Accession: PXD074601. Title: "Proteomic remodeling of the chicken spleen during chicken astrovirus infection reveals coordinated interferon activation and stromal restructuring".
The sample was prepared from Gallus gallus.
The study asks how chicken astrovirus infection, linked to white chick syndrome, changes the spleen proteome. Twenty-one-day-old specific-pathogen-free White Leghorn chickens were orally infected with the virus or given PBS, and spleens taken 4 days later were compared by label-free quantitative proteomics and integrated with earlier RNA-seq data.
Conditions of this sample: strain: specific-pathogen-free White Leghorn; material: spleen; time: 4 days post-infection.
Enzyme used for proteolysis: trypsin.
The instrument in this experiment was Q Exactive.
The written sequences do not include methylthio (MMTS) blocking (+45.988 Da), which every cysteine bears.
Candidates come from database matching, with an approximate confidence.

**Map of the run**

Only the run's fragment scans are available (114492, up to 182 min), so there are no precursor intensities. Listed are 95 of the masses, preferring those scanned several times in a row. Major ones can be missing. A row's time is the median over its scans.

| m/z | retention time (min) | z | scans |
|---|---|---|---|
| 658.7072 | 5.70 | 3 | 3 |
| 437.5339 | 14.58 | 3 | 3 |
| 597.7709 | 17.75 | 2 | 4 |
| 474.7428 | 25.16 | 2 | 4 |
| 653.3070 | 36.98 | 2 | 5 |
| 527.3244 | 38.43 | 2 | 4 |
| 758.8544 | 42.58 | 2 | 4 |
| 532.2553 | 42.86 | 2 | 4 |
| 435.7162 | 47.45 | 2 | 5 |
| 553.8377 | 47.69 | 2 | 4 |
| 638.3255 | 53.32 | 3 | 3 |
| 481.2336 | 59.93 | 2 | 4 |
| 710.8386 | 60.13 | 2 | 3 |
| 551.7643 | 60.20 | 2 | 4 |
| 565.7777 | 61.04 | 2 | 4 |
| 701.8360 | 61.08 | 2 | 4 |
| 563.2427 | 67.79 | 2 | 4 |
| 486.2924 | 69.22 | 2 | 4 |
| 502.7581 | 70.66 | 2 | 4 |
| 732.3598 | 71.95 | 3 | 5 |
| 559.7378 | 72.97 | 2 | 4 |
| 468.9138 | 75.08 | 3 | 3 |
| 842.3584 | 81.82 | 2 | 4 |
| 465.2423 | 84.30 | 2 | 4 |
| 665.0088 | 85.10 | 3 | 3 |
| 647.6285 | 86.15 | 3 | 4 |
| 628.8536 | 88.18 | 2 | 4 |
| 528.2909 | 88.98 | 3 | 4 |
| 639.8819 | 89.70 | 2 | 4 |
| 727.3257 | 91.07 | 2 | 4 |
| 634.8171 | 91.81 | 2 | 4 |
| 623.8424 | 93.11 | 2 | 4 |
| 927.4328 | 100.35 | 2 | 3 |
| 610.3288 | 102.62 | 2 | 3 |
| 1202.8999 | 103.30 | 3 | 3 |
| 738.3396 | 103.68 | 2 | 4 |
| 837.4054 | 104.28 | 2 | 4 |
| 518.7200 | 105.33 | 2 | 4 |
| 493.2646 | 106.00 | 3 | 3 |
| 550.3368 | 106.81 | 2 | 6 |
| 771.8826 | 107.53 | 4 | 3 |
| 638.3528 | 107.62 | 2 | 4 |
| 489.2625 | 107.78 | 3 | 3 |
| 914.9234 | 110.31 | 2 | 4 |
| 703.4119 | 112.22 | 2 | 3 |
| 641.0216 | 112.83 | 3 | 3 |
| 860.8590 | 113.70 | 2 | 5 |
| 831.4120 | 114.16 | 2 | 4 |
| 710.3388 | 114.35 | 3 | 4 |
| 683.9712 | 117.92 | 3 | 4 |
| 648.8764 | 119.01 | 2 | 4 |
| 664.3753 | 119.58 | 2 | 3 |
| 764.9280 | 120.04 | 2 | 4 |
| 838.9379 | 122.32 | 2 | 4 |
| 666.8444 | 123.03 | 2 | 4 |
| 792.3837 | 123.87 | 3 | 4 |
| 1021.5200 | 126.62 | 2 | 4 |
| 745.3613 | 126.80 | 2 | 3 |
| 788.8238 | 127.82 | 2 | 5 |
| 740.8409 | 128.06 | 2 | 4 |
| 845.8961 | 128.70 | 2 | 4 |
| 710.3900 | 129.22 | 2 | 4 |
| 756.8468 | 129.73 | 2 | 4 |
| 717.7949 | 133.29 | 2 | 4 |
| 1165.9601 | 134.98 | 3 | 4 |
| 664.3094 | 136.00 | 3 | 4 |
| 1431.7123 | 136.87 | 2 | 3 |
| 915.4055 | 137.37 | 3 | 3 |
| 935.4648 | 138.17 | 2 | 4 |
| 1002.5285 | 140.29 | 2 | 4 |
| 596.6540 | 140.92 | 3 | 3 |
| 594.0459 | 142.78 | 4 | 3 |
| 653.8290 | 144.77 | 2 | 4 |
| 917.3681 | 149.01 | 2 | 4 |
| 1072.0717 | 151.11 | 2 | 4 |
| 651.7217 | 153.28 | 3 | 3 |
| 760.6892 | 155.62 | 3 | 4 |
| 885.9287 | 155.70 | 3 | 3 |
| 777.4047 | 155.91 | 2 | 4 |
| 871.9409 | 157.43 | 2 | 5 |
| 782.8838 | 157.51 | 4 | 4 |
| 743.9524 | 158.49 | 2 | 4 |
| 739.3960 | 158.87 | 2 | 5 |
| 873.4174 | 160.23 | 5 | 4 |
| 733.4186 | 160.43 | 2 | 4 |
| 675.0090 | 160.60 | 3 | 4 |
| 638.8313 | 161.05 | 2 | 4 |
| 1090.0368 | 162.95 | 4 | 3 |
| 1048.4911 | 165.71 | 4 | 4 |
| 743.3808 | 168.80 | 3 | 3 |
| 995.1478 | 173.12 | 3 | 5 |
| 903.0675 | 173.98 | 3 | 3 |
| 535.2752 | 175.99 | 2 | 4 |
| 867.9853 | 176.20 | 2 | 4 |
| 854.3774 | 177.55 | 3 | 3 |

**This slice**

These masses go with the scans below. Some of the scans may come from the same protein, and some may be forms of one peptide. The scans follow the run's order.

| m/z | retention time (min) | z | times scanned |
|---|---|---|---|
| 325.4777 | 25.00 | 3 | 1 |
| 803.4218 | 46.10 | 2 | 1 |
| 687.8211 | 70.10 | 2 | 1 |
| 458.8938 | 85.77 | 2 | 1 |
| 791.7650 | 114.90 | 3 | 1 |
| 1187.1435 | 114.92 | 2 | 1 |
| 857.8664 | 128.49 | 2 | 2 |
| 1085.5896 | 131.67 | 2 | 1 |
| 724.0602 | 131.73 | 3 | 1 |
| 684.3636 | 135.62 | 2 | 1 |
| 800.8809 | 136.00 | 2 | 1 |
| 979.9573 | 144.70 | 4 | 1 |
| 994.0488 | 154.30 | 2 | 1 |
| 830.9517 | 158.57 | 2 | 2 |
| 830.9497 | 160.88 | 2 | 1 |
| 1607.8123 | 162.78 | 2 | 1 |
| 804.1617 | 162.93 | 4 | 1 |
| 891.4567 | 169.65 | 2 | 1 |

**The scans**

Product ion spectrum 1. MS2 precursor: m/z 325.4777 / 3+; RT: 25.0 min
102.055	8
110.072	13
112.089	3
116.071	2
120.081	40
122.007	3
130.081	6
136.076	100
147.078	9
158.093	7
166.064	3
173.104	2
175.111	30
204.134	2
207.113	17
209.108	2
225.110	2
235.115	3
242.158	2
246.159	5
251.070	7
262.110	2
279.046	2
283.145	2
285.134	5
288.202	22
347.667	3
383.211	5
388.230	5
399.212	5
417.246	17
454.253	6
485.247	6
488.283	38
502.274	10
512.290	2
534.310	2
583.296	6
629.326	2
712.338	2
Assignments: 246.159 -> y2 +AR; 454.253 -> y4 +AH; 583.296 -> y5 +E; 712.338 -> y6 +E; 158.093 -> y1-17; 283.145 -> y5-18^2; 347.667 -> y6-18^2; 102.055 -> E immonium; 110.072 -> H immonium
Proposed peptide: ICEEAHAR
Match confidence: 0.90

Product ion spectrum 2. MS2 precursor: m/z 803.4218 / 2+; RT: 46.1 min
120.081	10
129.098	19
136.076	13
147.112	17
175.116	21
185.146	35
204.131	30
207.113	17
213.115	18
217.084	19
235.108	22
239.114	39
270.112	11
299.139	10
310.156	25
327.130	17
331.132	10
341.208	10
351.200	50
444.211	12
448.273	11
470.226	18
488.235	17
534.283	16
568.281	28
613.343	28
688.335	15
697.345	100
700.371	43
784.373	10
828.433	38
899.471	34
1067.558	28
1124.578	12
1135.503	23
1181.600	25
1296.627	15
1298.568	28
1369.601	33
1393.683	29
Assignments: 613.343 -> y5; 700.371 -> y6 +S; 828.433 -> y7 +Q; 899.471 -> y8 +A; 1067.558 -> y10 +PA; 534.283 -> y10^2; 1124.578 -> y11 +G; 1181.600 -> y12 +G; 1296.627 -> y13 +D; 1393.683 -> y14 +P; 697.345 -> y14^2; 688.335 -> y14-18^2; 327.130 -> int. PDGG
Proposed peptide: VIPDGGPAAQSPQNVR
Match confidence: 0.99

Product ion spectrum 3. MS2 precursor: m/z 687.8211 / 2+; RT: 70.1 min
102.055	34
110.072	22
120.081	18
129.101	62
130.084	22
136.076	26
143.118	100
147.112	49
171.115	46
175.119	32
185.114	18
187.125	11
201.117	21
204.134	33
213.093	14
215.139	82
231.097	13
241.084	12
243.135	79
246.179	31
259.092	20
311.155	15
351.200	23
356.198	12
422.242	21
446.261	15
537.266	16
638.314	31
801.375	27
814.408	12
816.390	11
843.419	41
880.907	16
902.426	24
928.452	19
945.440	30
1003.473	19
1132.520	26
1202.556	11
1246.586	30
Assignments: 147.112 -> y1 +K; 204.134 -> y2 +G; 351.200 -> y3 +F; 422.242 -> y4 +A; 537.266 -> y5 +D; 638.314 -> y6 +T; 801.375 -> y7 +Y; 902.426 -> y8 +T; 1003.473 -> y9 +T; 1132.520 -> y10 +E; 243.135 -> b2 +LE; 129.101 -> y1-18; 130.084 -> y1-17; 215.139 -> a2; 231.097 -> int. ET; 241.084 -> int. EE-18; 259.092 -> int. EE; 102.055 -> E immonium; 120.081 -> F immonium; 136.076 -> Y immonium
Proposed peptide: LEETTYTDAFGK
Match confidence: 0.90

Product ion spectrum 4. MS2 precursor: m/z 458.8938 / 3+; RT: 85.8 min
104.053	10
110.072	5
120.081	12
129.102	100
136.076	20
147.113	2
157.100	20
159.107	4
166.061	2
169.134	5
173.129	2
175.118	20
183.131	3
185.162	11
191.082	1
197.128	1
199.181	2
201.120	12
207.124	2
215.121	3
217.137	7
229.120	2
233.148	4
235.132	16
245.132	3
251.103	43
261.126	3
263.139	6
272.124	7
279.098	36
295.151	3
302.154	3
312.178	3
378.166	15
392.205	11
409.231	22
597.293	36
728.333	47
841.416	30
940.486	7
Assignments: 175.118 -> y1 +R; 312.178 -> y2 +H; 409.231 -> y3 +P; 597.293 -> y5 +GM; 728.333 -> y6 +M; 841.416 -> y7 +I; 940.486 -> y8 +V; 157.100 -> b2 +GV; 272.124 -> b3 +D; 295.151 -> y2-17; 392.205 -> y3-17; 129.102 -> a2; 217.137 -> int. IM-28; 245.132 -> int. IM; 251.103 -> int. DY-28; 263.139 -> int. YV; 279.098 -> int. DY; 302.154 -> int. IMG; 378.166 -> int. VDY; 104.053 -> M immonium; 110.072 -> H immonium; 136.076 -> Y immonium
Proposed peptide: GVDYVIMGMPHR
Match confidence: 0.99

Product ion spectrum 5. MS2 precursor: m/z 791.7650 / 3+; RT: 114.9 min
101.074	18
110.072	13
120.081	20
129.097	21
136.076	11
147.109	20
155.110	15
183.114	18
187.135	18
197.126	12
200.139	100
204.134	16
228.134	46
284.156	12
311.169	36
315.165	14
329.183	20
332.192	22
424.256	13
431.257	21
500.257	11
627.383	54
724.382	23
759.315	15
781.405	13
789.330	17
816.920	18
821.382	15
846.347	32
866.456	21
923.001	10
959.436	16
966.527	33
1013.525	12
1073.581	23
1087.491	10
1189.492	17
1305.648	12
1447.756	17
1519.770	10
Assignments: 204.134 -> y2 +GK; 332.192 -> y3 +Q; 431.257 -> y4 +V; 627.383 -> y6 +PV; 1013.525 -> y10; 1447.756 -> y14; 724.382 -> y14^2; 781.405 -> y15^2 +N; 816.920 -> y16^2 +A; 866.456 -> y17^2 +V; 923.001 -> y18^2 +L; 1073.581 -> y21^2 +TLS; 228.134 -> b2 +NI; 329.183 -> b3 +T; 315.165 -> y3-17; 311.169 -> b3-18; 424.256 -> b4-18; 200.139 -> a2; 110.072 -> H immonium
Proposed peptide: NITLSLVANPSHLEAADPVVQGK
Match confidence: 0.99

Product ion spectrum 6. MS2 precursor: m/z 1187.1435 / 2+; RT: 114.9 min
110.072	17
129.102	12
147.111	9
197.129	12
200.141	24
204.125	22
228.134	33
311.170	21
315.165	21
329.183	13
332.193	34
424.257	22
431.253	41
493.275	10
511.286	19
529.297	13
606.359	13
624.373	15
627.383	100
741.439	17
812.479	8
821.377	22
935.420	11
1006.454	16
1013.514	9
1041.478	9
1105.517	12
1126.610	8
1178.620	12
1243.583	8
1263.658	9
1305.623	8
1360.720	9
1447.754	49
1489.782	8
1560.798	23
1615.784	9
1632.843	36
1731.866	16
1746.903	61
Same neutral mass as scan 5, in a different charge state and at about the same time. The peaks in common include that scan's b2, b3, y3, y4, y6, y10 and y14.
Assignments: 147.111 -> y1 +K; 332.193 -> y3 +QG; 431.253 -> y4 +V; 627.383 -> y6 +PV; 1013.514 -> y10; 1126.610 -> y11 +L; 1263.658 -> y12 +H; 1447.754 -> y14 +PS; 1632.843 -> y16 +AN; 228.134 -> b2 +NI; 329.183 -> b3 +T; 529.297 -> b5 +LS; 741.439 -> b7 +LV; 812.479 -> b8 +A; 1489.782 -> b14; 1746.903 -> b17 +AAD; 129.102 -> y1-18; 315.165 -> y3-17; 1615.784 -> y16-17; 311.170 -> b3-18; 424.257 -> b4-18; 511.286 -> b5-18; 624.373 -> b6-18; 200.141 -> a2; 1178.620 -> precursor-17^2; 197.129 -> int. PV; 110.072 -> H immonium
Proposed peptide: NITLSLVANPSHLEAADPVVQGK
Match confidence: 0.99

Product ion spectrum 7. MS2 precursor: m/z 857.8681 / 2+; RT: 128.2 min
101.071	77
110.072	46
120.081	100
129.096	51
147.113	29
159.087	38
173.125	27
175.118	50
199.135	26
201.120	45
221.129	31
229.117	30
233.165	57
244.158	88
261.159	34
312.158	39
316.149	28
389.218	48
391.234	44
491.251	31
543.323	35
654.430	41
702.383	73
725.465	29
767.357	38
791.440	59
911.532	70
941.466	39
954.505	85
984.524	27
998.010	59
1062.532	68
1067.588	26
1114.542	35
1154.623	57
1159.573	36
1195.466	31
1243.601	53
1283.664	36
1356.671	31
Assignments: 147.113 -> y1 +K; 391.234 -> y3 +FP; 702.383 -> y6 +PDV; 1195.466 -> y10; 261.159 -> b2 +FL; 389.218 -> b3 +Q; 233.165 -> a2; 312.158 -> int. PDV; 101.071 -> Q immonium; 120.081 -> F immonium
Proposed peptide: FLQMCNDDPDVFPK
Match confidence: 0.90

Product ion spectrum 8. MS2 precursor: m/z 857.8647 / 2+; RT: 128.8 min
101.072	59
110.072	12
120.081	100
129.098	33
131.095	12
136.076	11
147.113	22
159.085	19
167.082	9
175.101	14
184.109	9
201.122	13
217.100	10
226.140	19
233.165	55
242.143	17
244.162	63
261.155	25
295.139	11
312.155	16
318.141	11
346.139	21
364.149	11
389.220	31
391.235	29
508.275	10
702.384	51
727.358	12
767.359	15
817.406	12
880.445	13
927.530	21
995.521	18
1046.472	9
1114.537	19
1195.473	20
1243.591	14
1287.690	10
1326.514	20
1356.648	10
Same precursor as scan 7. Recurring here: scan 7's b2, b3, y1, y3, y6 and y10.
Assignments: 147.113 -> y1 +K; 244.162 -> y2 +P; 391.235 -> y3 +F; 702.384 -> y6 +PDV; 817.406 -> y7 +D; 1046.472 -> y9 +ND; 1195.473 -> y10 +C; 1326.514 -> y11 +M; 261.155 -> b2 +FL; 389.220 -> b3 +Q; 233.165 -> a2; 312.155 -> int. PDV; 120.081 -> F immonium
Proposed peptide: FLQMCNDDPDVFPK
Match confidence: 0.99

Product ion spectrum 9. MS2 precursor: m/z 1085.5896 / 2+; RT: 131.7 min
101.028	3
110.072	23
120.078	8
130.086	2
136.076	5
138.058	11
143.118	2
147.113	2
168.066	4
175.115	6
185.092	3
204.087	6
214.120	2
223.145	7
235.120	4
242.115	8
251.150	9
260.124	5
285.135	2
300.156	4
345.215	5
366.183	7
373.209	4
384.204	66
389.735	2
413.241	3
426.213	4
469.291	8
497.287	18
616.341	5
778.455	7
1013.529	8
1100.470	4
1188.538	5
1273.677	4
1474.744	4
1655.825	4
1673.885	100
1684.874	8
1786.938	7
Assignments: 1013.529 -> y10; 1273.677 -> y12 +FI; 1673.885 -> y16; 1786.938 -> y17 +L; 384.204 -> b3 +VFH; 497.287 -> b4 +L; 1655.825 -> b16-17; 469.291 -> a4; 251.150 -> int. HL; 285.135 -> int. FH; 300.156 -> int. PTT; 110.072 -> H immonium; 120.078 -> F immonium
Proposed peptide: VFHLPTTTFIGGNESALPLR
Match confidence: 0.60

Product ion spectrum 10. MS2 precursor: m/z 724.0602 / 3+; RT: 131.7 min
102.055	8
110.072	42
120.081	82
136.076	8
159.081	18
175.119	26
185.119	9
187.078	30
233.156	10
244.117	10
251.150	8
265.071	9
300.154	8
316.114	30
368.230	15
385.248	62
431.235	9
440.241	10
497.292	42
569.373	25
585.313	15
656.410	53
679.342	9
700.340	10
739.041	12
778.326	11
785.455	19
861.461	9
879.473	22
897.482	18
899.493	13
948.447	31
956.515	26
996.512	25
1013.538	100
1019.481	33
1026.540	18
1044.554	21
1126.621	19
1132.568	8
Assignments: 175.119 -> y1 +R; 569.373 -> y5; 656.410 -> y6 +S; 785.455 -> y7 +E; 899.493 -> y8 +N; 956.515 -> y9 +G; 1013.538 -> y10 +G; 1126.621 -> y11 +I; 497.292 -> b4; 897.482 -> b8; 1044.554 -> b9 +F; 368.230 -> y3-17; 996.512 -> y10-17; 879.473 -> b8-18; 440.241 -> b8-18^2; 1026.540 -> b9-18; 251.150 -> int. HL; 300.154 -> int. PTT; 102.055 -> E immonium; 110.072 -> H immonium; 120.081 -> F immonium
Proposed peptide: VFHLPTTTFIGGNESALPLR
Match confidence: 0.99
Probable second peptide in the scan: DAEIAGLMEDLDR (2+), giving 316.114 -> b3; 948.447 -> y8; 1019.481 -> y9; 1132.568 -> y10

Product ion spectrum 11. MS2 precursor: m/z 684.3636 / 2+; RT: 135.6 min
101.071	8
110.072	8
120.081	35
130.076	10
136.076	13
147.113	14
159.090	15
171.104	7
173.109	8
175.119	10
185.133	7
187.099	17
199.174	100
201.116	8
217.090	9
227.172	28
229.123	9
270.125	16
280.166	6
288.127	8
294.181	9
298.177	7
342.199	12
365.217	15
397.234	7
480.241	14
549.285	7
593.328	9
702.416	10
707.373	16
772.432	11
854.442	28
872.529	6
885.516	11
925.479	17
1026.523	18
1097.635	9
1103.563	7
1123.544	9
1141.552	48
Assignments: 147.113 -> y1 +K; 294.181 -> y2 +F; 365.217 -> y3 +A; 480.241 -> y4 +D; 593.328 -> y5 +L; 707.373 -> y6 +N; 854.442 -> y7 +F; 925.479 -> y8 +A; 1026.523 -> y9 +T; 1141.552 -> y10 +D; 227.172 -> b2 +LL; 342.199 -> b3 +D; 1123.544 -> y10-18; 120.081 -> F immonium
Proposed peptide: LLDTAFNLDAFK
Match confidence: 0.99

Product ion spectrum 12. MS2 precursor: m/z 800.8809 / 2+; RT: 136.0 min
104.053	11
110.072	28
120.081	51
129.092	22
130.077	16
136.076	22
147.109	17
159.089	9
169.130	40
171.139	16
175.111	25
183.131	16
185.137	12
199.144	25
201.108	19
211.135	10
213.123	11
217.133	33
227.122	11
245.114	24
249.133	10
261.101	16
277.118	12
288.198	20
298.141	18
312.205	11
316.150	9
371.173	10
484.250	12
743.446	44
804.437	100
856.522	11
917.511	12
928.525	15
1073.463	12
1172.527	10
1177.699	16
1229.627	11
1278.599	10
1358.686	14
Assignments: 288.198 -> y2 +LR; 804.437 -> y7; 917.511 -> y8 +L; 1278.599 -> y11 +DDM; 104.053 -> M immonium; 120.081 -> F immonium
Proposed peptide: SSFDDMLPGTNFLR with an M+1 precursor
Match confidence: 0.60

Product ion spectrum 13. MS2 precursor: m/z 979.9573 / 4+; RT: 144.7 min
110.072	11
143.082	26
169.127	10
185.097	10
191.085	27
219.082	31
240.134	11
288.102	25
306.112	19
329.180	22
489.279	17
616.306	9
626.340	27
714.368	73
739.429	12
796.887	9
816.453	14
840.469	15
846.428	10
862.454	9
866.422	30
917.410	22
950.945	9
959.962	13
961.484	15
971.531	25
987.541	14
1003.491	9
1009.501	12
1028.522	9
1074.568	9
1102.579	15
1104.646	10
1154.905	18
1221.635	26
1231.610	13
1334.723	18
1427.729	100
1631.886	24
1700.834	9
Assignments: 489.279 -> y5; 626.340 -> y6 +H; 739.429 -> y7 +I; 840.469 -> y8 +T; 987.541 -> y9 +F; 1102.579 -> y10 +D; 1231.610 -> y11 +E; 616.306 -> y11^2; 1427.729 -> y13 +PV; 714.368 -> y13^2; 1700.834 -> y16 +SSV; 1028.522 -> y20^2; 1154.905 -> y33^3; 219.082 -> b2 +SM; 306.112 -> b3 +S; 288.102 -> b3-18; 191.085 -> a2; 110.072 -> H immonium
Proposed peptide: SMSCPSTGLNEEDLTHIGQVASSVPVEDFTIHGGLSR
Match confidence: 0.90
Probable second peptide in the scan: EKAPSIIFIDELDAIGTK (2+), giving 329.180 -> b3; 961.484 -> y9; 1074.568 -> y10; 1221.635 -> y11; 1334.723 -> y12; 1631.886 -> y15

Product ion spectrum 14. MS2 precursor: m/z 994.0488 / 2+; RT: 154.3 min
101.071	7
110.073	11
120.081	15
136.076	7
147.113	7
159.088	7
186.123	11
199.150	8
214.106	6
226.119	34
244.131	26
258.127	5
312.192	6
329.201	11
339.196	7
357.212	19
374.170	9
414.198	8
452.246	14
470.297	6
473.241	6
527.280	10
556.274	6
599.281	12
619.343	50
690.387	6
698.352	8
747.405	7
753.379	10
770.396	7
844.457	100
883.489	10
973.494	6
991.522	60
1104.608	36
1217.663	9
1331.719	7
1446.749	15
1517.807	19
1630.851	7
Assignments: 147.113 -> y1 +K; 619.343 -> y5; 690.387 -> y6 +A; 747.405 -> y7 +G; 844.457 -> y8 +P; 991.522 -> y9 +F; 1104.608 -> y10 +I; 1331.719 -> y12 +NI; 1446.749 -> y13 +D; 1517.807 -> y14 +A; 244.131 -> b3 +GSV; 357.212 -> b4 +L; 470.297 -> b5 +L; 770.396 -> b8 +ADN; 883.489 -> b9 +I; 226.119 -> b3-18; 753.379 -> b8-17; 374.170 -> int. PEF; 414.198 -> int. LADN; 473.241 -> int. PEFV; 599.281 -> int. PGAPEF; 120.081 -> F immonium
Proposed peptide: GSVLLADNIIFPGAPEFVK
Match confidence: 0.99

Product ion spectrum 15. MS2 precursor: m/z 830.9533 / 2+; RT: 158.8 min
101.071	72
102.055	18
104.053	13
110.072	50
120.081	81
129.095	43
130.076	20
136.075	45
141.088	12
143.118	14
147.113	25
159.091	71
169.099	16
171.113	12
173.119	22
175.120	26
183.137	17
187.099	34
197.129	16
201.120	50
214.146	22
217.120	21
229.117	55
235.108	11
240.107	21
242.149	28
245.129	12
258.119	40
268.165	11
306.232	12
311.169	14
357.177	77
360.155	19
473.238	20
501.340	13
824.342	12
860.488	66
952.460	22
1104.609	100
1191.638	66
Assignments: 147.113 -> y1 +K; 501.340 -> y4 +LLQ; 860.488 -> y7 +PFD; 1104.609 -> y9 +PF; 1191.638 -> y10 +S; 229.117 -> b2 +VE; 357.177 -> b3 +Q; 242.149 -> int. QL; 245.129 -> int. PF; 360.155 -> int. PFD; 473.238 -> int. PFDL; 101.071 -> Q immonium; 102.055 -> E immonium; 120.081 -> F immonium
Proposed peptide: VEQLSPFPFDLLQK
Match confidence: 0.99

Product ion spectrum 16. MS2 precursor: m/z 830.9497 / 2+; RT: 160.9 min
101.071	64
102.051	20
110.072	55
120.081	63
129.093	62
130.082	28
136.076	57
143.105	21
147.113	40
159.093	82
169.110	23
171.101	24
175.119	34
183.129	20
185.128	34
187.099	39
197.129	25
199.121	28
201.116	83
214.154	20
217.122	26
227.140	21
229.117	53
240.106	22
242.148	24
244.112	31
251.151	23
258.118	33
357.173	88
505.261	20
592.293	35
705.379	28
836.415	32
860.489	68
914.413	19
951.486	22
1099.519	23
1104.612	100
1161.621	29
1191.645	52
Same precursor as scan 15, but 2 min later. Recurring here: that scan's b2, b3, y1, y7, y9 and y10.
Assignments: 147.113 -> y1 +K; 860.489 -> y7; 1104.612 -> y9 +PF; 1191.645 -> y10 +S; 229.117 -> b2 +VE; 357.173 -> b3 +Q; 101.071 -> Q immonium; 120.081 -> F immonium
Proposed peptide: VEQLSPFPFDLLQK
Match confidence: 0.90

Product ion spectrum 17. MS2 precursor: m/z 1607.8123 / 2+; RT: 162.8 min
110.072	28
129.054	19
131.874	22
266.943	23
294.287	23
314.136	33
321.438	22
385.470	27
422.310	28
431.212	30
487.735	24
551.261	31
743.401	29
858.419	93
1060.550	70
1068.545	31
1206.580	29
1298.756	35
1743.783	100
Assignments: 551.261 -> y5; 1060.550 -> y10; 431.212 -> b4; 743.401 -> b7 +AQL; 858.419 -> b8 +D; 1068.545 -> b10 +PL; 314.136 -> b3-18; 110.072 -> H immonium
Proposed peptide: GHHVAQLDPLGILDADLDSSVPADIITSTDK with an M+1 precursor
Match confidence: 0.60

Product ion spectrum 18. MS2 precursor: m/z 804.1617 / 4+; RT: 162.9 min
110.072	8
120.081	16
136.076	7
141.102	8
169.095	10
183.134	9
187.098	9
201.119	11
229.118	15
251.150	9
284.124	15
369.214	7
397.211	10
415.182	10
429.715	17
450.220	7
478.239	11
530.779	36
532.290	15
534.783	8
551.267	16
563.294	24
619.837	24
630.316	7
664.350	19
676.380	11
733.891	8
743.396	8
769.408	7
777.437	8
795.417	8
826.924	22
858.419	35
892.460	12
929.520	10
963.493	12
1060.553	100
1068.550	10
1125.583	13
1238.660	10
Assignments: 450.220 -> y4; 551.267 -> y5 +T; 664.350 -> y6 +I; 777.437 -> y7 +I; 892.460 -> y8 +D; 963.493 -> y9 +A; 1060.553 -> y10 +P; 530.779 -> y10^2; 630.316 -> b6; 743.396 -> b7 +L; 858.419 -> b8 +D; 429.715 -> b8^2; 478.239 -> b9^2 +P; 1068.550 -> b10 +L; 534.783 -> b10^2; 1125.583 -> b11 +G; 563.294 -> b11^2; 1238.660 -> b12 +I; 619.837 -> b12^2; 676.380 -> b13^2 +L; 733.891 -> b14^2 +D; 769.408 -> b15^2 +A; 826.924 -> b16^2 +D; 229.118 -> int. LD; 284.124 -> int. PAD; 397.211 -> int. PADI; 415.182 -> int. LDAD; 110.072 -> H immonium
Proposed peptide: GHHVAQLDPLGILDADLDSSVPADIITSTDK
Match confidence: 0.99

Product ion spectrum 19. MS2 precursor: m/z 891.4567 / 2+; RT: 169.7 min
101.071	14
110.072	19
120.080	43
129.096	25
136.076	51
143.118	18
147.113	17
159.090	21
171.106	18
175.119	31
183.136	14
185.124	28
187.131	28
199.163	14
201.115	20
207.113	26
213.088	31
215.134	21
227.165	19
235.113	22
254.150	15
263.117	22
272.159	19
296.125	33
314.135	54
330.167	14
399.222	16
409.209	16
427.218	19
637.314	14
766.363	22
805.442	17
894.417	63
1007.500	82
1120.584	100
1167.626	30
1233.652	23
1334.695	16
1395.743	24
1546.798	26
Assignments: 175.119 -> y1 +R; 637.314 -> y5; 766.363 -> y6 +E; 894.417 -> y7 +Q; 1007.500 -> y8 +L; 1120.584 -> y9 +L; 1546.798 -> y13; 207.113 -> a2; 213.088 -> int. PD; 296.125 -> int. PDT-18; 314.135 -> int. PDT; 330.167 -> int. DTI; 427.218 -> int. PDTI; 101.071 -> Q immonium; 136.076 -> Y immonium
Proposed peptide: YAPDTILLQECSLLR with an M+1 precursor
Match confidence: 0.99

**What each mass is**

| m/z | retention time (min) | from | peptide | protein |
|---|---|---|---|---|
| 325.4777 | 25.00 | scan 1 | ICEEAHAR | OGDH |
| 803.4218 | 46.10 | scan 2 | VIPDGGPAAQSPQNVR | OGDH |
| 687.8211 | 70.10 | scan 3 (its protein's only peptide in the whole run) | LEETTYTDAFGK | NUDT5 (rests on one peptide) |
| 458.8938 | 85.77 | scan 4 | GVDYVIMGMPHR | OGDH |
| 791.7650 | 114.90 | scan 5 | NITLSLVANPSHLEAADPVVQGK | OGDH |
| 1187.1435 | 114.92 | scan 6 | NITLSLVANPSHLEAADPVVQGK | OGDH |
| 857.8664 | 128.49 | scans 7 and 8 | FLQMCNDDPDVFPK | OGDH |
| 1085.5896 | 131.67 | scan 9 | VFHLPTTTFIGGNESALPLR (uncertain) | OGDH, if the peptide is right |
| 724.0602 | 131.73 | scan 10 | VFHLPTTTFIGGNESALPLR | OGDH |
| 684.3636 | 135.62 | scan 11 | LLDTAFNLDAFK | OGDH |
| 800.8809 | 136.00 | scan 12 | SSFDDMLPGTNFLR with an M+1 precursor (uncertain) | OGDH, if the peptide is right |
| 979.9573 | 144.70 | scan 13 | SMSCPSTGLNEEDLTHIGQVASSVPVEDFTIHGGLSR | OGDH |
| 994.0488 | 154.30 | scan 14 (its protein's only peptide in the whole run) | GSVLLADNIIFPGAPEFVK | COMT (rests on one peptide) |
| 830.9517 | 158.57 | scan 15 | VEQLSPFPFDLLQK | OGDH |
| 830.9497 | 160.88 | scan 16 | VEQLSPFPFDLLQK | OGDH |
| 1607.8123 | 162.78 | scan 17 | GHHVAQLDPLGILDADLDSSVPADIITSTDK with an M+1 precursor (uncertain) | OGDH, if the peptide is right |
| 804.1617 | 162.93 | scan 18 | GHHVAQLDPLGILDADLDSSVPADIITSTDK | OGDH |
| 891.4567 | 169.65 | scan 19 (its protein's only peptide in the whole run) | YAPDTILLQECSLLR with an M+1 precursor | COMT (rests on one peptide) |

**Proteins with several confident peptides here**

- Scans 1, 2, 4, 5, 6, 7, 8, 10, 11, 13, 15, 16 and 18: 10 peptides of 2-oxoglutarate dehydrogenase complex component E1 (OGDH, A0A8V0Z715). These scans cover residues 140-170, 184-203, 300-311, 364-386, 564-571, 600-636, 797-810, 881-896, 927-940 and 1006-1017 of its 1020 residues. Scans 9, 12 and 17 may belong here too.
- Scans 14 and 19: 2 peptides of catechol O-methyltransferase (COMT, A0A8V1A5Z7). These scans cover residues 214-228 and 230-248 of its 281 residues.